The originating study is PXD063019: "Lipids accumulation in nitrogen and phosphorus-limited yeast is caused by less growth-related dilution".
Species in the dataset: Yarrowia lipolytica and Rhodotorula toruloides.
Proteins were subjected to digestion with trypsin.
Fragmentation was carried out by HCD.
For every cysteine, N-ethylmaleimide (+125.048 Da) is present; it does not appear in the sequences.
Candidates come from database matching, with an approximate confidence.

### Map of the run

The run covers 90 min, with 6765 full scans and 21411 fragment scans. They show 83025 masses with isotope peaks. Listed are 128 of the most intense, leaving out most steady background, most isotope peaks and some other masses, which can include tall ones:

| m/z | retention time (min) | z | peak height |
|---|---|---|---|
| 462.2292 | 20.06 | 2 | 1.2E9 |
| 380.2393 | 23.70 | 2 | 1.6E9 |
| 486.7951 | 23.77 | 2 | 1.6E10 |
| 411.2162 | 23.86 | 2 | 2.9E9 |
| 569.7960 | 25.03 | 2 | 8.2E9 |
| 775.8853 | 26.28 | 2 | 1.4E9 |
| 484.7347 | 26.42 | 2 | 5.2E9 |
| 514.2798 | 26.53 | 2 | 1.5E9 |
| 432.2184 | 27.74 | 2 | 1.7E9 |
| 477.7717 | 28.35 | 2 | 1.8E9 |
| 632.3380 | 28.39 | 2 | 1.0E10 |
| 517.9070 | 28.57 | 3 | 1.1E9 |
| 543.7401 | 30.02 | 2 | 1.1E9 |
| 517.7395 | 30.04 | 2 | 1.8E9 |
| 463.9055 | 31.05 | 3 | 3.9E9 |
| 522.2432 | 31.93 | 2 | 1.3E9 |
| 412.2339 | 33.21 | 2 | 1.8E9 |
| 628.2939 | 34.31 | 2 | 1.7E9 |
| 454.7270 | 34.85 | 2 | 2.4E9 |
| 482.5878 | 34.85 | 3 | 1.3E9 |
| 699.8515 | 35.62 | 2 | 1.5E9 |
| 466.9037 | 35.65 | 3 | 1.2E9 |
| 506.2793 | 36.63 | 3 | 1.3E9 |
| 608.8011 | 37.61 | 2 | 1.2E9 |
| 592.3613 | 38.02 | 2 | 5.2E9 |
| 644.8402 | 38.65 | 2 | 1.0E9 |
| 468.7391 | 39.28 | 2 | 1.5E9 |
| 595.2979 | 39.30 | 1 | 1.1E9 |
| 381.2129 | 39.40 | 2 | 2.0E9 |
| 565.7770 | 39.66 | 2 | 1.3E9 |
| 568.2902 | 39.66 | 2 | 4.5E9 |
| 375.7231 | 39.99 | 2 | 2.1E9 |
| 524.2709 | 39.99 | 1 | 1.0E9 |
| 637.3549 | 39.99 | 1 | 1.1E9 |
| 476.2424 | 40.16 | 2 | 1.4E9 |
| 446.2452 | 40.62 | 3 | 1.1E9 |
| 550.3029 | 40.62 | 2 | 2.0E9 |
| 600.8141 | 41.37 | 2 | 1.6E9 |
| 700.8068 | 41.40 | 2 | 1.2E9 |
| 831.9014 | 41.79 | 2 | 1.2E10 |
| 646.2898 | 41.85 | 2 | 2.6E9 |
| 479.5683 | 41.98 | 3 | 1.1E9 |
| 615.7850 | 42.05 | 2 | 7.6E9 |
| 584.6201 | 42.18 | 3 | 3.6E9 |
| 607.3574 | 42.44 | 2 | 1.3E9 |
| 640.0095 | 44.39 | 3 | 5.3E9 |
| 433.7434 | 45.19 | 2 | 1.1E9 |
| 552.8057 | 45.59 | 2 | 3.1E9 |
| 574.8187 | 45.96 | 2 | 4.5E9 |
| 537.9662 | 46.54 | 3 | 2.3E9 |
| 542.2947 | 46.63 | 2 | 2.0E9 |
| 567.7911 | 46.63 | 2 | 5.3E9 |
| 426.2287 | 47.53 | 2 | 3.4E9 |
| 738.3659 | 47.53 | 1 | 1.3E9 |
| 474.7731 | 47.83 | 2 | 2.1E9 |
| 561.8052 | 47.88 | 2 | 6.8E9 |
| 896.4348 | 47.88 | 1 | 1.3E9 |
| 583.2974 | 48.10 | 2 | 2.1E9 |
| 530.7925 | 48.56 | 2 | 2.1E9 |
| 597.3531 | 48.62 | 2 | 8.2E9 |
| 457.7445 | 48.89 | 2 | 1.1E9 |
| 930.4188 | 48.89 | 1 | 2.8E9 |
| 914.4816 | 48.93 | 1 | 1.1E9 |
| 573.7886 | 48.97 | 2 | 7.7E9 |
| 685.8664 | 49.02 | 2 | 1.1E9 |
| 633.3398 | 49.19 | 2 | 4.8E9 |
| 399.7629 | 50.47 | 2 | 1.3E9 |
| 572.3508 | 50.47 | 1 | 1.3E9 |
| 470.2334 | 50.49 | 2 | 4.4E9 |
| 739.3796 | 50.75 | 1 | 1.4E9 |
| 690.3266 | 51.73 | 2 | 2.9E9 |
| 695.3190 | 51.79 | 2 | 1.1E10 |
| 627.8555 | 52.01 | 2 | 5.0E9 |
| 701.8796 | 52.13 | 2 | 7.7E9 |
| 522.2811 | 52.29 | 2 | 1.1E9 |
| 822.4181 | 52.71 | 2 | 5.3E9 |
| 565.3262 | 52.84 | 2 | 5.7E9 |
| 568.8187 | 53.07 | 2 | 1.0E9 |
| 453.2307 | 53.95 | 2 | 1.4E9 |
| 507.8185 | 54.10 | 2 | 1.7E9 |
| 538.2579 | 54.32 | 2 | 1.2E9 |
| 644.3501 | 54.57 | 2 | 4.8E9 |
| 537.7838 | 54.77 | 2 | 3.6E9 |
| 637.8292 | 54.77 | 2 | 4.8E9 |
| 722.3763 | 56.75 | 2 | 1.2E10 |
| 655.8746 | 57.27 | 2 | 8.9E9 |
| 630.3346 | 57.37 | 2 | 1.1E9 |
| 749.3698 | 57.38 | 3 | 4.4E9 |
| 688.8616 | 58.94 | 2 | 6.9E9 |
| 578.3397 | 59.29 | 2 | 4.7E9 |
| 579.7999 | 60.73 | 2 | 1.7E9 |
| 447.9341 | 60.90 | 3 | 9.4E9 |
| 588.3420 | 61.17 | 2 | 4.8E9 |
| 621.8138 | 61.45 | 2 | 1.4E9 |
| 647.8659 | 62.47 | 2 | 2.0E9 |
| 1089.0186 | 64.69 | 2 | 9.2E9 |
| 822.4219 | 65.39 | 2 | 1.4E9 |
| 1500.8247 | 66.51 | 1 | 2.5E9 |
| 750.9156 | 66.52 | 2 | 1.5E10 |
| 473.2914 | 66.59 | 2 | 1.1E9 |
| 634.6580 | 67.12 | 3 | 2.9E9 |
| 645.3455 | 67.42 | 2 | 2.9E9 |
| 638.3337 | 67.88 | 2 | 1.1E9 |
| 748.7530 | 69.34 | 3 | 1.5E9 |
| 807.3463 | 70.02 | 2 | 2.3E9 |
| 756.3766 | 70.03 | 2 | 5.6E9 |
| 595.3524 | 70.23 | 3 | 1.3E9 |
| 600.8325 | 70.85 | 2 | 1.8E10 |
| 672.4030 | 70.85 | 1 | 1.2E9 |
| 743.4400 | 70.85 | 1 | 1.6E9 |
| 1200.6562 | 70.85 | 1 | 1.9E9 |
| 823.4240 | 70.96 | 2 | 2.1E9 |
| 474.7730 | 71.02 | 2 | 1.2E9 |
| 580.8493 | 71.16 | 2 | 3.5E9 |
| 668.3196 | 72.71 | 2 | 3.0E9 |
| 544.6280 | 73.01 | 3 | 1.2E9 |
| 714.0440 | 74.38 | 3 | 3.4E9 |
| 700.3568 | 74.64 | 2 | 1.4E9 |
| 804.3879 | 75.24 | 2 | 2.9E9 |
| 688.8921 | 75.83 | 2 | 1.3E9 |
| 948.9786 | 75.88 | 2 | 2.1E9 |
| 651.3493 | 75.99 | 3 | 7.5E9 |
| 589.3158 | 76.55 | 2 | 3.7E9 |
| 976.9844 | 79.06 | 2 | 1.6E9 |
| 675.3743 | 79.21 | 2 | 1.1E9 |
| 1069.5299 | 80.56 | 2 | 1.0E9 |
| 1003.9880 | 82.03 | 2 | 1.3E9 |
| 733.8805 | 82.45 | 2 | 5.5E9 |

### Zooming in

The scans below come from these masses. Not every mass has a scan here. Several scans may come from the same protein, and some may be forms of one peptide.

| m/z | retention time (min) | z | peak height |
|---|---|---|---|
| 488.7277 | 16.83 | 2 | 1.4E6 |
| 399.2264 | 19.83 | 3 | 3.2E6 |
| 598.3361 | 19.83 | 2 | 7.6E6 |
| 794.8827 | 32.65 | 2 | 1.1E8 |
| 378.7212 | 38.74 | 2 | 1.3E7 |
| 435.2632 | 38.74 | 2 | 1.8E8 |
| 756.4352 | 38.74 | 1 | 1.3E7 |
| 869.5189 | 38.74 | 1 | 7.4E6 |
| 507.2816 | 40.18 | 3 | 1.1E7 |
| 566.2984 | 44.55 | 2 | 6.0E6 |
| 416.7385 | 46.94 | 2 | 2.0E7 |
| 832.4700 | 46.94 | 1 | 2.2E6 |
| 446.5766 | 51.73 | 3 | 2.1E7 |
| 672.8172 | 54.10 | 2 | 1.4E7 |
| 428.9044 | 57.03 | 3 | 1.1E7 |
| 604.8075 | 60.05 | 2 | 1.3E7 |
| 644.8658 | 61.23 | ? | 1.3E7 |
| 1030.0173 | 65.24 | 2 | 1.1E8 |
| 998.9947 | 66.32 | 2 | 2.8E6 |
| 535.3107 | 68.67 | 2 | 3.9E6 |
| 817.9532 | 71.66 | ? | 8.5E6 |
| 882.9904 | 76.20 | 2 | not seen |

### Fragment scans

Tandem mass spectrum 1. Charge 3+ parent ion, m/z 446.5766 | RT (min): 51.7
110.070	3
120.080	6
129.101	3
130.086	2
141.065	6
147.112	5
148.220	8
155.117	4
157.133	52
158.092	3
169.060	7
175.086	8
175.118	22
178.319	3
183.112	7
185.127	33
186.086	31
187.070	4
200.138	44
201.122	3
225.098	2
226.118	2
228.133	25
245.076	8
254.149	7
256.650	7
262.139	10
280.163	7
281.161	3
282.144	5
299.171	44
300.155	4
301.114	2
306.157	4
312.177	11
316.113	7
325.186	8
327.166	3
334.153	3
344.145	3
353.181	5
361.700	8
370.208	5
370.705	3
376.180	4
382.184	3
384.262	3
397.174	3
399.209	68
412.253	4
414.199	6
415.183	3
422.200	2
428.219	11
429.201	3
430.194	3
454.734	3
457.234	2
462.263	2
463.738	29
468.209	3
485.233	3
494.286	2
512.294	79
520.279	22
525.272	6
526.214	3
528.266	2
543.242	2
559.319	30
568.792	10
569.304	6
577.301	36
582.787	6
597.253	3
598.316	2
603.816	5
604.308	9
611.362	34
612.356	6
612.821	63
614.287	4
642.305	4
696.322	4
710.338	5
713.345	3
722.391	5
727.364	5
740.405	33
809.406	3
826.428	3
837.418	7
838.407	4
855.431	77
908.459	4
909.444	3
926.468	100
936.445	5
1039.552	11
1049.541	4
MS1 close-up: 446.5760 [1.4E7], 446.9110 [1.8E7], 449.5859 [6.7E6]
Peak annotations: 926.468 (y8), 512.294 (y4), 855.431 (y7), 399.209 (y3), 612.821 (y11 2+), 157.133 (a2), 299.171 (b3), 200.138 (int(NL-CO)), 577.301 (y10 2+), 611.362 (y5), 185.127 (b2), 740.405 (y6), 186.086 (int(AN)), 463.738 (y8 2+), 228.133 (int(NL)), 175.118 (y1), 520.279 (y9 2+), 428.219 (y7 2+), 1039.552 (y9), 312.177 (y2), 568.792 (y10-NH3 2+), 604.308 (y11-NH3 2+), 361.700 (y6-H2O 2+), 245.076 (int(DE)), 316.113 (int(ADE)), 837.418 (y7-H2O), 183.112 (int(IS-H2O)), 256.650 (y4 2+), 414.199 (int(NLAD)), 722.391 (y6-H2O), 727.364 (b7), 282.144 (b3-NH3), 710.338 (b7-NH3), 370.208 (int(ANLA)), 603.816 (y11-H2O 2+), 187.070 (int(AD)), 838.407 (y7-NH3), 412.253 (b4), 908.459 (y8-H2O), 300.155 (int(LAD)), 909.444 (y8-NH3), 415.183 (int(ADEV)), 158.092 (y1-NH3), 201.122 (int(IS)), 344.145 (int(DEV)), 370.705 (y6 2+), 382.184 (y3-NH3), 826.428 (b8), 454.734 (y8-H2O 2+), 809.406 (b8-NH3), 384.262 (a4), 110.070 (imm H), 281.161 (b3-H2O), 598.316 (b6), 225.098 (int(SH)), 494.286 (y4-H2O)
Plausible peptides:
- IANLADEVISHR, 0.99
From: FGENESH: predicted gene_1.738 protein (FGENESH: predicted gene_1.738, A0A0K3C8E4)

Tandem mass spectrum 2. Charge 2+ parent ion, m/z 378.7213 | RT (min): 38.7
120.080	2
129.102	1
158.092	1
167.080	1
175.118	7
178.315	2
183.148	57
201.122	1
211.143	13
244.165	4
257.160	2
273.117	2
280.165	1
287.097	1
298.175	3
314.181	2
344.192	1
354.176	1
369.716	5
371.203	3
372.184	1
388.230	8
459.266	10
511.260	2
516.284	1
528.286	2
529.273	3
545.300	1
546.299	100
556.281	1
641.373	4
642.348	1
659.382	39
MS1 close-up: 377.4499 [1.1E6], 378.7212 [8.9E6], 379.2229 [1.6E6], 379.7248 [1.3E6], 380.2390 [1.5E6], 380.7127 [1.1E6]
Peak annotations: 546.299 (y6), 183.148 (a2), 659.382 (y7), 211.143 (b2), 459.266 (y5), 388.230 (y4), 175.118 (y1), 369.716 (precursor-H2O 2+), 641.373 (y7-H2O), 529.273 (y6-NH3), 298.175 (b3), 371.203 (y4-NH3), 314.181 (y3-NH3), 528.286 (y6-H2O), 273.117 (int(SAGG)), 257.160 (y2-NH3), 158.092 (y1-NH3), 201.122 (int(LS)), 280.165 (b3-H2O)
Plausible peptides:
- PLSAGGVR, 0.99
From: BY PROTMAP: gi|472587693|gb|EMS25189.1| DNA polymerase phi subunit [Rhodosporidium toruloides NP11] gi|647398750|emb|CDR42965.1| RHTO0S07e05952g1_1 [Rhodosporidium toruloides] (FGENESH: predicted gene_7.177, A0A0K3CL55)

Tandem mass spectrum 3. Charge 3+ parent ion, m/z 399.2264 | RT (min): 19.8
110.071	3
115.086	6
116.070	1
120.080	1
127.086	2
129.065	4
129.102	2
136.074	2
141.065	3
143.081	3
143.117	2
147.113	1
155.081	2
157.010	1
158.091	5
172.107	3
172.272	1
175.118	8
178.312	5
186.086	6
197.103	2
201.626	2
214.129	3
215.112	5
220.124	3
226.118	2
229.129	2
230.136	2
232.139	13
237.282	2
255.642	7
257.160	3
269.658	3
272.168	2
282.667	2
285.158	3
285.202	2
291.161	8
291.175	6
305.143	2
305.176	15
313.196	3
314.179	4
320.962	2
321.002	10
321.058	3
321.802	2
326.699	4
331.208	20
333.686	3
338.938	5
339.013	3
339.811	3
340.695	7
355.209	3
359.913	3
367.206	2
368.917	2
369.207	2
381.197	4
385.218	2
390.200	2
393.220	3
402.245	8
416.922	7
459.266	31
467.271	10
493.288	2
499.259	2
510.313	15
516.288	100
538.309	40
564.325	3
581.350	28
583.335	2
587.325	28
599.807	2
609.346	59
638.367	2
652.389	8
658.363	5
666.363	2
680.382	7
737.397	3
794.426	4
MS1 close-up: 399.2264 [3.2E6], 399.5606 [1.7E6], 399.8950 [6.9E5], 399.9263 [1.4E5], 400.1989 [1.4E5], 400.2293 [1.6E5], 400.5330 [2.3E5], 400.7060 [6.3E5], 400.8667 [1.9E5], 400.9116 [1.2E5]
Peak annotations: 516.288 (y6), 609.346 (b7), 538.309 (b6), 459.266 (y5), 587.325 (y7), 581.350 (a7), 331.208 (y3), 510.313 (a6), 305.176 (b7 2+), 232.139 (y2), 467.271 (b5), 402.245 (y4), 175.118 (y1), 652.389 (a8), 340.695 (b8 2+), 680.382 (b8), 186.086 (int(AGG)), 115.086 (int(AA-CO)), 658.363 (y8), 158.091 (y1-NH3), 215.112 (y2-NH3), 129.065 (int(GA)), 314.179 (y3-NH3), 794.426 (b10), 214.129 (b2), 313.196 (b3), 143.081 (int(AA)), 269.658 (b6 2+), 393.220 (precursor-H2O 3+), 737.397 (b9), 197.103 (b2-NH3), 155.081 (int(PG)), 285.202 (a3), 201.626 (y4 2+), 369.207 (b9 2+), 230.136 (y5 2+), 226.118 (int(PGA)), 385.218 (y4-NH3), 127.086 (int(PG-CO)), 499.259 (y6-NH3)
Plausible peptides:
- GRVPGAAAGGAVGR, 0.99
From: Rad60/SUMO-like domain-containing protein (FGENESH: predicted gene_11.50, A0A0K3CL61)

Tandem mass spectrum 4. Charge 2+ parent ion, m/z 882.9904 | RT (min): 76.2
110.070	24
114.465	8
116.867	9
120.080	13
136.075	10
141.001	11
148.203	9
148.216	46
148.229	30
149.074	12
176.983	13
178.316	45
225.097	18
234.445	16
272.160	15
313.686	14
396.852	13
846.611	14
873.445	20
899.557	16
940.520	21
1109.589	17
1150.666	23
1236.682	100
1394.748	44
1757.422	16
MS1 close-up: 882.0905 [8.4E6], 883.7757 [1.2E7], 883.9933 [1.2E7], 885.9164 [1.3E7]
Peak annotations: 1236.682 (y12), 1394.748 (y14), 940.520 (y9), 272.160 (b3)
Plausible peptides:
- SALVSAPAQLGGPAWLAR, 0.60
From: BY PROTMAP: gi|472587693|gb|EMS25189.1| DNA polymerase phi subunit [Rhodosporidium toruloides NP11] gi|647398750|emb|CDR42965.1| RHTO0S07e05952g1_1 [Rhodosporidium toruloides] (FGENESH: predicted gene_7.177, A0A0K3CL55), if the peptide is right

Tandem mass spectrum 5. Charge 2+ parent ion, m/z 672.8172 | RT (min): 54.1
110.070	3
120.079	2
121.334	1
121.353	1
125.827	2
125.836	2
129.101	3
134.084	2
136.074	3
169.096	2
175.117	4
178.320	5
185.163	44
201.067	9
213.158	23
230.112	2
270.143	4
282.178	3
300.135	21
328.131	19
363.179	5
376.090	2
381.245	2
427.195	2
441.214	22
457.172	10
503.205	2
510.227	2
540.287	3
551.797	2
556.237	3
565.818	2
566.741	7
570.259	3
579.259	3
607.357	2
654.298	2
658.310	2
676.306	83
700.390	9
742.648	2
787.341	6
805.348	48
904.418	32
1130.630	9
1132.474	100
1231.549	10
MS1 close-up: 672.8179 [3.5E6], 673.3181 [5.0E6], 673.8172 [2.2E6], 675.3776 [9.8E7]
Peak annotations: 1132.474 (y9), 676.306 (y6), 805.348 (y7), 185.163 (a2), 904.418 (y8), 213.158 (b2), 441.214 (b3), 300.135 (int(VC-CO)), 328.131 (int(VC)), 1231.549 (y10), 457.172 (int(CVE)), 566.741 (y9 2+), 787.341 (y7-H2O), 363.179 (y3), 175.117 (y1), 540.287 (b4), 579.259 (y5)
Plausible peptides:
- IVCVEPSEGMR, 0.95
From: BY PROTMAP: gi|472586133|gb|EMS23661.1| methyltransferase type 11 [Rhodosporidium toruloides NP11] gi|647397783|emb|CDR41041.1| RHTO0S05e11078g1_1 [Rhodosporidium toruloides] (FGENESH: predicted gene_12.320, A0A0K3CKY1)

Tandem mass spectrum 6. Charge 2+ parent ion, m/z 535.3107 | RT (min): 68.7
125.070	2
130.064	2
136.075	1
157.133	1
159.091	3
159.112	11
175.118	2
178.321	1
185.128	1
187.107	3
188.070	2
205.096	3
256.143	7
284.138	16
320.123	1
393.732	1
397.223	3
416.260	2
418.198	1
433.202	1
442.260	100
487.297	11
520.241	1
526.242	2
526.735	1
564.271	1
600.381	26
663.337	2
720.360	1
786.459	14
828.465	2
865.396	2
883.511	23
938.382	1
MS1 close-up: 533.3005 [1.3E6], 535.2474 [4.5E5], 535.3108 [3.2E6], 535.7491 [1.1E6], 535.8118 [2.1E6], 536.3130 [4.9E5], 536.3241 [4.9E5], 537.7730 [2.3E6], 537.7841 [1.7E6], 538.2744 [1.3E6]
Peak annotations: 442.260 (y7 2+), 600.381 (y5), 883.511 (y7), 284.138 (int(PW)), 786.459 (y6), 159.112 (a2), 487.297 (y4), 256.143 (int(PW-CO)), 187.107 (b2), 397.223 (int(PWI)), 159.091 (imm W), 175.118 (y1), 416.260 (y3), 185.128 (int(IA)), 393.732 (y6 2+), 157.133 (int(IA-CO))
Plausible peptides:
- SVPWIAQLR, 0.99
From: BY PROTMAP: gi|472586133|gb|EMS23661.1| methyltransferase type 11 [Rhodosporidium toruloides NP11] gi|647397783|emb|CDR41041.1| RHTO0S05e11078g1_1 [Rhodosporidium toruloides] (FGENESH: predicted gene_12.320, A0A0K3CKY1)

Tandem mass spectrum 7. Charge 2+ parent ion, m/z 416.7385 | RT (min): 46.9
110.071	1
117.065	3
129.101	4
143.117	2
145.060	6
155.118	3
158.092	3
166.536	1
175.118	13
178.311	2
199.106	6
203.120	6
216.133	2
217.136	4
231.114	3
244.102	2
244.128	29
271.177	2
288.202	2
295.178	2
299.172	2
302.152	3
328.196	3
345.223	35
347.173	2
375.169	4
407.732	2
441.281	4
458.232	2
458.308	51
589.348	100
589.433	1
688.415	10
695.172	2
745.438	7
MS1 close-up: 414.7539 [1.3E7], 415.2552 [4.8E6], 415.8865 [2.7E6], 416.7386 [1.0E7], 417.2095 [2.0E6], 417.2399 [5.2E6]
Peak annotations: 589.348 (y5), 458.308 (y4), 345.223 (y3), 244.128 (b3), 175.118 (y1), 688.415 (y6), 745.438 (y7), 203.120 (int(VM-CO)), 145.060 (b2), 375.169 (b4), 441.281 (y4-NH3), 158.092 (y1-NH3), 117.065 (a2), 328.196 (y3-NH3), 231.114 (int(VM)), 302.152 (int(MIG)), 216.133 (a3), 271.177 (y2-NH3), 347.173 (a4), 407.732 (precursor-H2O 2+), 288.202 (y2), 295.178 (y5 2+)
Plausible peptides:
- SGVMIGIR, 0.99
From: Putative 50s ribosomal protein l19 (FGENESH: predicted gene_6.330, A0A0K3CG46)

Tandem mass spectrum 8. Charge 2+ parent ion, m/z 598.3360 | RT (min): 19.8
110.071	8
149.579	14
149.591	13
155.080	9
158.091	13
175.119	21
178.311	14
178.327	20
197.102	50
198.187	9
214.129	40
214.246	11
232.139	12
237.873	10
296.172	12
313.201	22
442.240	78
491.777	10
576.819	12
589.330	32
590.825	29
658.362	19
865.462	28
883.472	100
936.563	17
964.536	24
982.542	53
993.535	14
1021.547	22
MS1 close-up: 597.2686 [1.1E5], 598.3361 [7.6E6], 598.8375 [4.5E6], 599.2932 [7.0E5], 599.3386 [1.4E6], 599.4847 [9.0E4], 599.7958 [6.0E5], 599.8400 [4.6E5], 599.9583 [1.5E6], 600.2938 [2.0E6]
Same neutral mass as scan 3, in a different charge state and at about the same time. Shared peaks include that scan's b2, b3, y1, y2 and y8.
Peak annotations: 883.472 (y11), 442.240 (y11 2+), 982.542 (y12), 197.102 (b2-NH3), 214.129 (b2), 589.330 (precursor-H2O 2+), 865.462 (b11), 964.536 (b12), 1021.547 (b13), 313.201 (b3), 175.119 (y1), 658.362 (y8), 158.091 (y1-NH3), 232.139 (y2), 296.172 (b3-NH3), 491.777 (y12 2+), 155.080 (int(PG))
Plausible peptides:
- GRVPGAAAGGAVGR, 0.90
From: Rad60/SUMO-like domain-containing protein (FGENESH: predicted gene_11.50, A0A0K3CL61)

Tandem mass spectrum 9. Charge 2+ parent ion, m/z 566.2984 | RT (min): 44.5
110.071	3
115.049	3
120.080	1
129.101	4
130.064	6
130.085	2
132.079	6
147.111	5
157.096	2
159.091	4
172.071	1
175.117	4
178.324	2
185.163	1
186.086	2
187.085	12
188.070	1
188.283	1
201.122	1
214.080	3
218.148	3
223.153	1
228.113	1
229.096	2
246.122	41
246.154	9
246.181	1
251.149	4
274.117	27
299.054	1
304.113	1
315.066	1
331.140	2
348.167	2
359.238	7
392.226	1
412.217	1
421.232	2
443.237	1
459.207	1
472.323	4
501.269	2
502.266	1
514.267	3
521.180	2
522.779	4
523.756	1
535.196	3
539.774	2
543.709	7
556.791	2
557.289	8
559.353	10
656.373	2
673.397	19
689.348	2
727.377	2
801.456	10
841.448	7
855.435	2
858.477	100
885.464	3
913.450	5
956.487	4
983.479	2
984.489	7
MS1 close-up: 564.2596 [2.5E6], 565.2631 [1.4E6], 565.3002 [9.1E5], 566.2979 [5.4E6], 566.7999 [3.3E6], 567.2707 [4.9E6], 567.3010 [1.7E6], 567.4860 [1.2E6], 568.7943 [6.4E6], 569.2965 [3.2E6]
Peak annotations: 858.477 (y8), 246.122 (a2), 274.117 (b2), 673.397 (y6), 559.353 (y5), 801.456 (y7), 246.154 (y2), 557.289 (precursor-H2O 2+), 841.448 (y8-NH3), 359.238 (y3), 522.779 (y9 2+), 159.091 (imm W), 175.117 (y1), 472.323 (y4), 514.267 (y9-NH3 2+), 331.140 (b3), 656.373 (y6-NH3), 186.086 (int(GQ)), 421.232 (y8-NH3 2+), 392.226 (y7-H2O 2+), 201.122 (int(SI))
Plausible peptides:
- SWGQNSIIAR, 0.99
From: Peptide hydrolase (FGENESH: predicted gene_6.336, A0A0K3CF20)

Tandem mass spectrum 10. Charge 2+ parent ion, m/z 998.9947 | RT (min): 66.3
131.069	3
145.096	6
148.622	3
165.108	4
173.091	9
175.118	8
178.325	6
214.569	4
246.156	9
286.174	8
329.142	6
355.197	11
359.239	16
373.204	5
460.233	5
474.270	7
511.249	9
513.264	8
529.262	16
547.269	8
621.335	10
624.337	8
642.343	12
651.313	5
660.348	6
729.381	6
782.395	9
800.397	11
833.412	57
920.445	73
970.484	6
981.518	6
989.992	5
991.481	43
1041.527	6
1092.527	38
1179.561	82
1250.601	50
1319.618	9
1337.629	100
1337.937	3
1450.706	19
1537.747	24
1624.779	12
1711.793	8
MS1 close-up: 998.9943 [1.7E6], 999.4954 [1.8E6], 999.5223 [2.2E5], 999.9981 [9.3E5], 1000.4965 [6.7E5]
Peak annotations: 1337.629 (y13), 1179.561 (y11), 920.445 (y8), 833.412 (y7), 1250.601 (y12), 991.481 (y9), 1092.527 (y10), 1537.747 (y15), 1450.706 (y14), 359.239 (y3), 529.262 (b6-H2O), 1624.779 (y16), 642.343 (b7-H2O), 355.197 (b4-H2O), 621.335 (y5), 1319.618 (y13-H2O), 173.091 (b2), 246.156 (y2), 175.118 (y1), 1711.793 (y17), 547.269 (b6), 286.174 (b3), 474.270 (y4), 145.096 (a2), 729.381 (b8-H2O), 660.348 (b7), 460.233 (b5), 989.992 (precursor-H2O 2+), 373.204 (b4)
Plausible peptides:
- TALSSSLSASTASPDFDIAR, 0.99
From: BY PROTMAP: gi|472587693|gb|EMS25189.1| DNA polymerase phi subunit [Rhodosporidium toruloides NP11] gi|647398750|emb|CDR42965.1| RHTO0S07e05952g1_1 [Rhodosporidium toruloides] (FGENESH: predicted gene_7.177, A0A0K3CL55)

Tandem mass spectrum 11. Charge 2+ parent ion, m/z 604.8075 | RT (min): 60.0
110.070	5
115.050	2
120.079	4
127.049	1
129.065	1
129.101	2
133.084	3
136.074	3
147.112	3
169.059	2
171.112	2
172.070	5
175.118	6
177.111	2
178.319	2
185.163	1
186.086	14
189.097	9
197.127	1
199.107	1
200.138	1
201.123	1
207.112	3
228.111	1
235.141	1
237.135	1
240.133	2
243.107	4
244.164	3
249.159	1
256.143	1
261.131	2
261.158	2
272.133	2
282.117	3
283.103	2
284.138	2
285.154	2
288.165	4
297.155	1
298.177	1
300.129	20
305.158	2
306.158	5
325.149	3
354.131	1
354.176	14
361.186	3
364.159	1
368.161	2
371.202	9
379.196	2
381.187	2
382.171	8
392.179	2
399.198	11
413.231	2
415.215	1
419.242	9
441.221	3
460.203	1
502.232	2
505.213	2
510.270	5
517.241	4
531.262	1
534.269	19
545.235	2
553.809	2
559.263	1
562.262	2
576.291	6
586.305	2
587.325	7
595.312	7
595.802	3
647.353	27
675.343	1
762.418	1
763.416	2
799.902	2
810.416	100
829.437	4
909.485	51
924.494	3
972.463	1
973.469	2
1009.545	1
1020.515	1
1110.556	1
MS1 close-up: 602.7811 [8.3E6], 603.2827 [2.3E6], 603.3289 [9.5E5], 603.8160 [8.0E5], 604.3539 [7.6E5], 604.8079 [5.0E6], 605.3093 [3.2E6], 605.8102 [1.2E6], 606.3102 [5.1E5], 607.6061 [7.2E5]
Peak annotations: 810.416 (y6), 909.485 (y7), 647.353 (y5), 300.129 (b4), 534.269 (y4), 186.086 (int(GQ)), 399.198 (b5), 419.242 (y3), 371.202 (a5), 382.171 (b5-NH3), 175.118 (y1), 576.291 (y10 2+), 306.158 (y2), 172.070 (b3), 510.270 (y8-H2O 2+), 243.107 (int(GGQ)), 517.241 (y4-NH3), 136.074 (imm Y), 282.117 (b4-H2O), 595.802 (precursor-H2O 2+), 562.262 (b6), 272.133 (a4), 283.103 (b4-NH3), 545.235 (b6-NH3), 392.179 (int(YID)), 285.154 (int(GQV)), 381.187 (b5-H2O), 115.050 (b2), 675.343 (b7), 1020.515 (y8-NH3)
Plausible peptides:
- GGGQVYIDIMR, 0.99
From: Uncharacterized protein (FGENESH: predicted gene_5.299, A0A0K3CDB8)

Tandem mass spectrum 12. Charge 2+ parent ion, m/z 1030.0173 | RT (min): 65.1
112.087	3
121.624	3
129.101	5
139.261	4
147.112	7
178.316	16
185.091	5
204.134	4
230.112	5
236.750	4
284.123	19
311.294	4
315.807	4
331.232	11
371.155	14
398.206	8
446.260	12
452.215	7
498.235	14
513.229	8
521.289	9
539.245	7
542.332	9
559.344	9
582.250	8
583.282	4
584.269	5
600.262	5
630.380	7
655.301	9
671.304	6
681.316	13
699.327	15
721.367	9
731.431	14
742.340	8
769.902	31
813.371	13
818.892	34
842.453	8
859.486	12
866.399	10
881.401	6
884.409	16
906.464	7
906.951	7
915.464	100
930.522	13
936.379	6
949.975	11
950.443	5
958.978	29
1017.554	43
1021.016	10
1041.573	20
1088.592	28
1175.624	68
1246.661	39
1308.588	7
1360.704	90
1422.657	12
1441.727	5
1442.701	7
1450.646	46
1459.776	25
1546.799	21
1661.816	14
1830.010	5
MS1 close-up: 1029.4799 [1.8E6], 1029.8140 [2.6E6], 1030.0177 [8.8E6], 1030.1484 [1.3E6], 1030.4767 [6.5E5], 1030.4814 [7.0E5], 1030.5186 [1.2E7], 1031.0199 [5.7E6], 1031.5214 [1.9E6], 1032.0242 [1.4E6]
Peak annotations: 915.464 (y19 2+), 1360.704 (y14), 1175.624 (y12), 1017.554 (y10), 1246.661 (y13), 958.978 (y20 2+), 1088.592 (y11), 1459.776 (y15), 1546.799 (y16), 284.123 (int(PAD)), 884.409 (b10), 699.327 (b8), 371.155 (int(SPAD)), 1661.816 (y17), 731.431 (y7), 813.371 (b9), 930.522 (y9), 681.316 (b8-H2O), 446.260 (y4), 859.486 (y8), 949.975 (y20-H2O 2+), 331.232 (y3), 866.399 (b10-H2O), 1021.016 (precursor-H2O 2+), 559.344 (y5), 398.206 (b5), 513.229 (b6), 842.453 (y8-NH3), 582.250 (b7-H2O), 906.951 (y19-NH3 2+), 630.380 (y6), 147.112 (y1), 906.464 (y19-H2O 2+), 230.112 (b3), 185.091 (int(SP)), 600.262 (b7), 584.269 (int(PADSVN)), 129.101 (y1-H2O)
Plausible peptides:
- AASPADSVNASASAQTALDALK, 0.99
From: BY PROTMAP: gi|472587693|gb|EMS25189.1| DNA polymerase phi subunit [Rhodosporidium toruloides NP11] gi|647398750|emb|CDR42965.1| RHTO0S07e05952g1_1 [Rhodosporidium toruloides] (FGENESH: predicted gene_7.177, A0A0K3CL55)

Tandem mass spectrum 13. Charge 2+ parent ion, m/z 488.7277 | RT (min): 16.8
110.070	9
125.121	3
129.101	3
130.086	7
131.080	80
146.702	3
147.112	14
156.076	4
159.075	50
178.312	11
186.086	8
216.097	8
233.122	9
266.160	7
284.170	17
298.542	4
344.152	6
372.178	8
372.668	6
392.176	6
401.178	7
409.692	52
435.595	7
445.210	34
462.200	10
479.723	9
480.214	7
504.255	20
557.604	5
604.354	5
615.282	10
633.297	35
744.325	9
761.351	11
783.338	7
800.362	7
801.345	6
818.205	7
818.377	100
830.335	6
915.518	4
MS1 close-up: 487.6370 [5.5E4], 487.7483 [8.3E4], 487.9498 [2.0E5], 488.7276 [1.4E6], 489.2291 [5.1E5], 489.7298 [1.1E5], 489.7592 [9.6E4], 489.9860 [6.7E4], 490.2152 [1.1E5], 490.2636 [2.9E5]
Peak annotations: 818.377 (y7), 131.080 (a2), 409.692 (y7 2+), 159.075 (b2), 633.297 (y5), 147.112 (y1), 615.282 (y5-H2O), 479.723 (precursor-H2O 2+), 186.086 (int(NA)), 130.086 (y1-NH3), 401.178 (b5), 480.214 (precursor-NH3 2+), 800.362 (y7-H2O), 344.152 (b4), 801.345 (y7-NH3), 830.335 (b8), 129.101 (y1-H2O)
Plausible peptides:
- ASNAGENWK, 0.30
From: BY PROTMAP: gi|472587693|gb|EMS25189.1| DNA polymerase phi subunit [Rhodosporidium toruloides NP11] gi|647398750|emb|CDR42965.1| RHTO0S07e05952g1_1 [Rhodosporidium toruloides] (FGENESH: predicted gene_7.177, A0A0K3CL55), if the peptide is right

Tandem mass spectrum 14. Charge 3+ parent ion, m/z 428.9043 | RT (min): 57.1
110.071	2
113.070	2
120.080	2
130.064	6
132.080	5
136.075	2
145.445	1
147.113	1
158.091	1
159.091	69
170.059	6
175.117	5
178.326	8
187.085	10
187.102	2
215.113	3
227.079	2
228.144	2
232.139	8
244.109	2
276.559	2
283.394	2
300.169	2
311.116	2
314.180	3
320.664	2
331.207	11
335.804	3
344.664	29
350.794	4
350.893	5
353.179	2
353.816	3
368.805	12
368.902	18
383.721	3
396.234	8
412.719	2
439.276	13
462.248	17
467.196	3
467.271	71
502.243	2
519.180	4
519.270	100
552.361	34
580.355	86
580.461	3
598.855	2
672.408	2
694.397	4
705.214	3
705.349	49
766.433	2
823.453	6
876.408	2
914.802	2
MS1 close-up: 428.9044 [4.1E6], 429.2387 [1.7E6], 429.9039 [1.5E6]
Peak annotations: 519.270 (y5), 580.355 (b6), 467.271 (b5), 159.091 (imm W), 705.349 (y6), 552.361 (a6), 344.664 (y6-NH3 2+), 462.248 (y4), 439.276 (a5), 331.207 (y3), 232.139 (y2), 396.234 (b4), 823.453 (b8), 175.117 (y1), 314.180 (y3-NH3), 383.721 (b7 2+), 215.113 (y2-NH3), 502.243 (y5-NH3), 766.433 (b7), 353.179 (y6 2+), 300.169 (int(LW)), 244.109 (int(WG)), 228.144 (b2), 158.091 (y1-NH3)
Plausible peptides:
- RAPAALWGMVGR, 0.99
From: BY PROTMAP: gi|472587693|gb|EMS25189.1| DNA polymerase phi subunit [Rhodosporidium toruloides NP11] gi|647398750|emb|CDR42965.1| RHTO0S07e05952g1_1 [Rhodosporidium toruloides] (FGENESH: predicted gene_7.177, A0A0K3CL55)

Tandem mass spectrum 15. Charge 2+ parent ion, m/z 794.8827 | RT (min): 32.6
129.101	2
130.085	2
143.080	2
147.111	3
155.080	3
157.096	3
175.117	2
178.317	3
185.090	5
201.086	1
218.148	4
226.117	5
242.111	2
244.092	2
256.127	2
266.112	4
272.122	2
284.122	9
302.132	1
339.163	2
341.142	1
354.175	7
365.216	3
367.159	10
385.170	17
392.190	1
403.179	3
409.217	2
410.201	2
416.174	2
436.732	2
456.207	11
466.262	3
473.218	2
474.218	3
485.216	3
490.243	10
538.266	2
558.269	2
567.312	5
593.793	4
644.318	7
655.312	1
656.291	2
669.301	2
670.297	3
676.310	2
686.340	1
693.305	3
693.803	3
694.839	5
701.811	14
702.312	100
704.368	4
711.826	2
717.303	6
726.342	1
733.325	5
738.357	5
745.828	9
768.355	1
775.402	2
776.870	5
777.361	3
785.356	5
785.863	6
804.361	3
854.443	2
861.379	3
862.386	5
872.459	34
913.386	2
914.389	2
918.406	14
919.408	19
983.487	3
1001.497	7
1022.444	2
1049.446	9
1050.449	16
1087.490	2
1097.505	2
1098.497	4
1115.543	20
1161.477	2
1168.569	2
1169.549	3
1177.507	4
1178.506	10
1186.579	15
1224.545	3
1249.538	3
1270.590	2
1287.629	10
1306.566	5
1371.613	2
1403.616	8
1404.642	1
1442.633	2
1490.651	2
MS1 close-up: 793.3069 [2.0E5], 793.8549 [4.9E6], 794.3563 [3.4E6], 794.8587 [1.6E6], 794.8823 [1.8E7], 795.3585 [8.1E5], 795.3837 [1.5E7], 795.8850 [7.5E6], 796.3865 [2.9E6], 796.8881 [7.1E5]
Peak annotations: 872.459 (y8), 1115.543 (y10), 385.170 (b4-H2O), 1186.579 (y11), 456.207 (b5-H2O), 1287.629 (y12), 284.122 (b3-H2O), 1001.497 (y9), 644.318 (y12 2+), 717.303 (b7), 694.839 (y13 2+), 738.357 (y14 2+), 567.312 (y5), 593.793 (y11 2+), 704.368 (y6), 218.148 (y2), 983.487 (y9-H2O), 403.179 (b4), 147.111 (y1), 1224.545 (b12), 365.216 (y3), 1169.549 (y11-NH3), 474.218 (b5), 466.262 (y4), 1442.633 (b14), 1371.613 (b13), 558.269 (y10 2+), 129.101 (y1-H2O), 775.402 (y7), 1022.444 (b10), 854.443 (y8-H2O), 416.174 (int(TANE)), 436.732 (y8 2+), 1270.590 (y12-NH3), 130.085 (y1-NH3), 1168.569 (y11-H2O), 302.132 (b3), 341.142 (int(NEP)), 655.312 (int(PAHTTF)), 201.086 (b2)
Plausible peptides:
- [+42.0106]-ASTTANEPAHTTFAK, 0.99
From: BY PROTMAP: gi|472586133|gb|EMS23661.1| methyltransferase type 11 [Rhodosporidium toruloides NP11] gi|647397783|emb|CDR41041.1| RHTO0S05e11078g1_1 [Rhodosporidium toruloides] (FGENESH: predicted gene_12.320, A0A0K3CKY1)

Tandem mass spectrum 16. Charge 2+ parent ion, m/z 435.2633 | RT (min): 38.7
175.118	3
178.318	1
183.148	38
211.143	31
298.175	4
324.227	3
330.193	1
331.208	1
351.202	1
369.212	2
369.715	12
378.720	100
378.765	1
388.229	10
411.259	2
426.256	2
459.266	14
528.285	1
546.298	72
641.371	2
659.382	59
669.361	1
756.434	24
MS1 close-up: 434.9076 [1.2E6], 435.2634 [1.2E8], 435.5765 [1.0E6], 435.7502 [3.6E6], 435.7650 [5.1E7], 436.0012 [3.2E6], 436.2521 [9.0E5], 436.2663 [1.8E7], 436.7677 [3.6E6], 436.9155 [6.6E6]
Relative to scan 2, this peptide measures about 113.08 Da heavier. The two peak together, so the shorter may have broken off the longer in the ion source. Recurring here: scan 2's y1, y4, y5, y6 and y7. Moved by the same mass: that scan's b2 to 324.227 (b3 here), b3 to 411.259 (b4 here).
Peak annotations: 378.720 (y8 2+), 546.298 (y6), 659.382 (y7), 183.148 (a2), 211.143 (b2), 756.434 (y8), 459.266 (y5), 369.715 (y8-H2O 2+), 388.229 (y4), 298.175 (int(PLS)), 324.227 (b3), 175.118 (y1), 411.259 (b4), 369.212 (int(PLSA)), 641.371 (y7-H2O), 426.256 (precursor-H2O 2+), 528.285 (y6-H2O), 331.208 (y3), 330.193 (y7 2+)
Plausible peptides:
- LPLSAGGVR, 0.99
From: BY PROTMAP: gi|472587693|gb|EMS25189.1| DNA polymerase phi subunit [Rhodosporidium toruloides NP11] gi|647398750|emb|CDR42965.1| RHTO0S07e05952g1_1 [Rhodosporidium toruloides] (FGENESH: predicted gene_7.177, A0A0K3CL55)

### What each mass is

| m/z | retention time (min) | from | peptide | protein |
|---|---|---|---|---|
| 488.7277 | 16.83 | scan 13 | ASNAGENWK (only a guess) | BY PROTMAP: gi|472587693|gb|EMS25189.1| DNA polymerase phi subunit [Rhodosporidium toruloides NP11] gi|647398750|emb|CDR42965.1| RHTO0S07e05952g1_1 [Rhodosporidium toruloides] (A0A0K3CL55), if the peptide is right |
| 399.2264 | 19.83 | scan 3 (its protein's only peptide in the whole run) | GRVPGAAAGGAVGR | Rad60/SUMO-like domain-containing protein (A0A0K3CL61) (rests on one peptide) |
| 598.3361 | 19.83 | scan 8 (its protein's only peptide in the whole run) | GRVPGAAAGGAVGR | Rad60/SUMO-like domain-containing protein (A0A0K3CL61) (rests on one peptide) |
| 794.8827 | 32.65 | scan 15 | [+42.0106]-ASTTANEPAHTTFAK | BY PROTMAP: gi|472586133|gb|EMS23661.1| methyltransferase type 11 [Rhodosporidium toruloides NP11] gi|647397783|emb|CDR41041.1| RHTO0S05e11078g1_1 [Rhodosporidium toruloides] (A0A0K3CKY1) |
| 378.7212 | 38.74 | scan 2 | PLSAGGVR | BY PROTMAP: gi|472587693|gb|EMS25189.1| DNA polymerase phi subunit [Rhodosporidium toruloides NP11] gi|647398750|emb|CDR42965.1| RHTO0S07e05952g1_1 [Rhodosporidium toruloides] (A0A0K3CL55) |
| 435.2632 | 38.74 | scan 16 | LPLSAGGVR | BY PROTMAP: gi|472587693|gb|EMS25189.1| DNA polymerase phi subunit [Rhodosporidium toruloides NP11] gi|647398750|emb|CDR42965.1| RHTO0S07e05952g1_1 [Rhodosporidium toruloides] (A0A0K3CL55) |
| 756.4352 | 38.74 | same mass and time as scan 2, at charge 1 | PLSAGGVR | BY PROTMAP: gi|472587693|gb|EMS25189.1| DNA polymerase phi subunit [Rhodosporidium toruloides NP11] gi|647398750|emb|CDR42965.1| RHTO0S07e05952g1_1 [Rhodosporidium toruloides] (A0A0K3CL55) |
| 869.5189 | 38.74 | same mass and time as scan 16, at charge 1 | LPLSAGGVR | BY PROTMAP: gi|472587693|gb|EMS25189.1| DNA polymerase phi subunit [Rhodosporidium toruloides NP11] gi|647398750|emb|CDR42965.1| RHTO0S07e05952g1_1 [Rhodosporidium toruloides] (A0A0K3CL55) |
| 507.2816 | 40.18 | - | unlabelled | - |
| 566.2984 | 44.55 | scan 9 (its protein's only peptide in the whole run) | SWGQNSIIAR | Peptide hydrolase (A0A0K3CF20) (rests on one peptide) |
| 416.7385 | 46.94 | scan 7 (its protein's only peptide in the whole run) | SGVMIGIR | Putative 50s ribosomal protein l19 (A0A0K3CG46) (rests on one peptide) |
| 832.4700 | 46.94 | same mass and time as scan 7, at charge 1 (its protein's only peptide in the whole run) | SGVMIGIR | Putative 50s ribosomal protein l19 (A0A0K3CG46) (rests on one peptide) |
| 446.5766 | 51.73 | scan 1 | IANLADEVISHR | FGENESH: predicted gene_1.738 protein (A0A0K3C8E4) |
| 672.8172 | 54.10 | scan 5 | IVCVEPSEGMR | BY PROTMAP: gi|472586133|gb|EMS23661.1| methyltransferase type 11 [Rhodosporidium toruloides NP11] gi|647397783|emb|CDR41041.1| RHTO0S05e11078g1_1 [Rhodosporidium toruloides] (A0A0K3CKY1) |
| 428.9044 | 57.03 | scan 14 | RAPAALWGMVGR | BY PROTMAP: gi|472587693|gb|EMS25189.1| DNA polymerase phi subunit [Rhodosporidium toruloides NP11] gi|647398750|emb|CDR42965.1| RHTO0S07e05952g1_1 [Rhodosporidium toruloides] (A0A0K3CL55) |
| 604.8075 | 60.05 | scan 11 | GGGQVYIDIMR | Uncharacterized protein (A0A0K3CDB8) |
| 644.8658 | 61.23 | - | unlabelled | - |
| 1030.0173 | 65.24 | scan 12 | AASPADSVNASASAQTALDALK | BY PROTMAP: gi|472587693|gb|EMS25189.1| DNA polymerase phi subunit [Rhodosporidium toruloides NP11] gi|647398750|emb|CDR42965.1| RHTO0S07e05952g1_1 [Rhodosporidium toruloides] (A0A0K3CL55) |
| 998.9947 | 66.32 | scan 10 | TALSSSLSASTASPDFDIAR | BY PROTMAP: gi|472587693|gb|EMS25189.1| DNA polymerase phi subunit [Rhodosporidium toruloides NP11] gi|647398750|emb|CDR42965.1| RHTO0S07e05952g1_1 [Rhodosporidium toruloides] (A0A0K3CL55) |
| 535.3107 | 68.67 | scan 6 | SVPWIAQLR | BY PROTMAP: gi|472586133|gb|EMS23661.1| methyltransferase type 11 [Rhodosporidium toruloides NP11] gi|647397783|emb|CDR41041.1| RHTO0S05e11078g1_1 [Rhodosporidium toruloides] (A0A0K3CKY1) |
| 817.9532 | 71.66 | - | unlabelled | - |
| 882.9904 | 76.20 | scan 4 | SALVSAPAQLGGPAWLAR (uncertain) | BY PROTMAP: gi|472587693|gb|EMS25189.1| DNA polymerase phi subunit [Rhodosporidium toruloides NP11] gi|647398750|emb|CDR42965.1| RHTO0S07e05952g1_1 [Rhodosporidium toruloides] (A0A0K3CL55), if the peptide is right |

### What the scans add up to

- Scans 2, 10, 12, 14 and 16: 5 peptides of BY PROTMAP: gi|472587693|gb|EMS25189.1| DNA polymerase phi subunit [Rhodosporidium toruloides NP11] gi|647398750|emb|CDR42965.1| RHTO0S07e05952g1_1 [Rhodosporidium toruloides] (FGENESH: predicted gene_7.177, A0A0K3CL55). These scans cover residues 455-463, 938-959, 1032-1043 and 1099-1118 of its 1271 residues. Scans 4 and 13 may belong here too.
- Scans 5, 6 and 15: 3 peptides of BY PROTMAP: gi|472586133|gb|EMS23661.1| methyltransferase type 11 [Rhodosporidium toruloides NP11] gi|647397783|emb|CDR41041.1| RHTO0S05e11078g1_1 [Rhodosporidium toruloides] (FGENESH: predicted gene_12.320, A0A0K3CKY1). These scans cover residues 2-16, 93-103 and 191-199 of its 308 residues.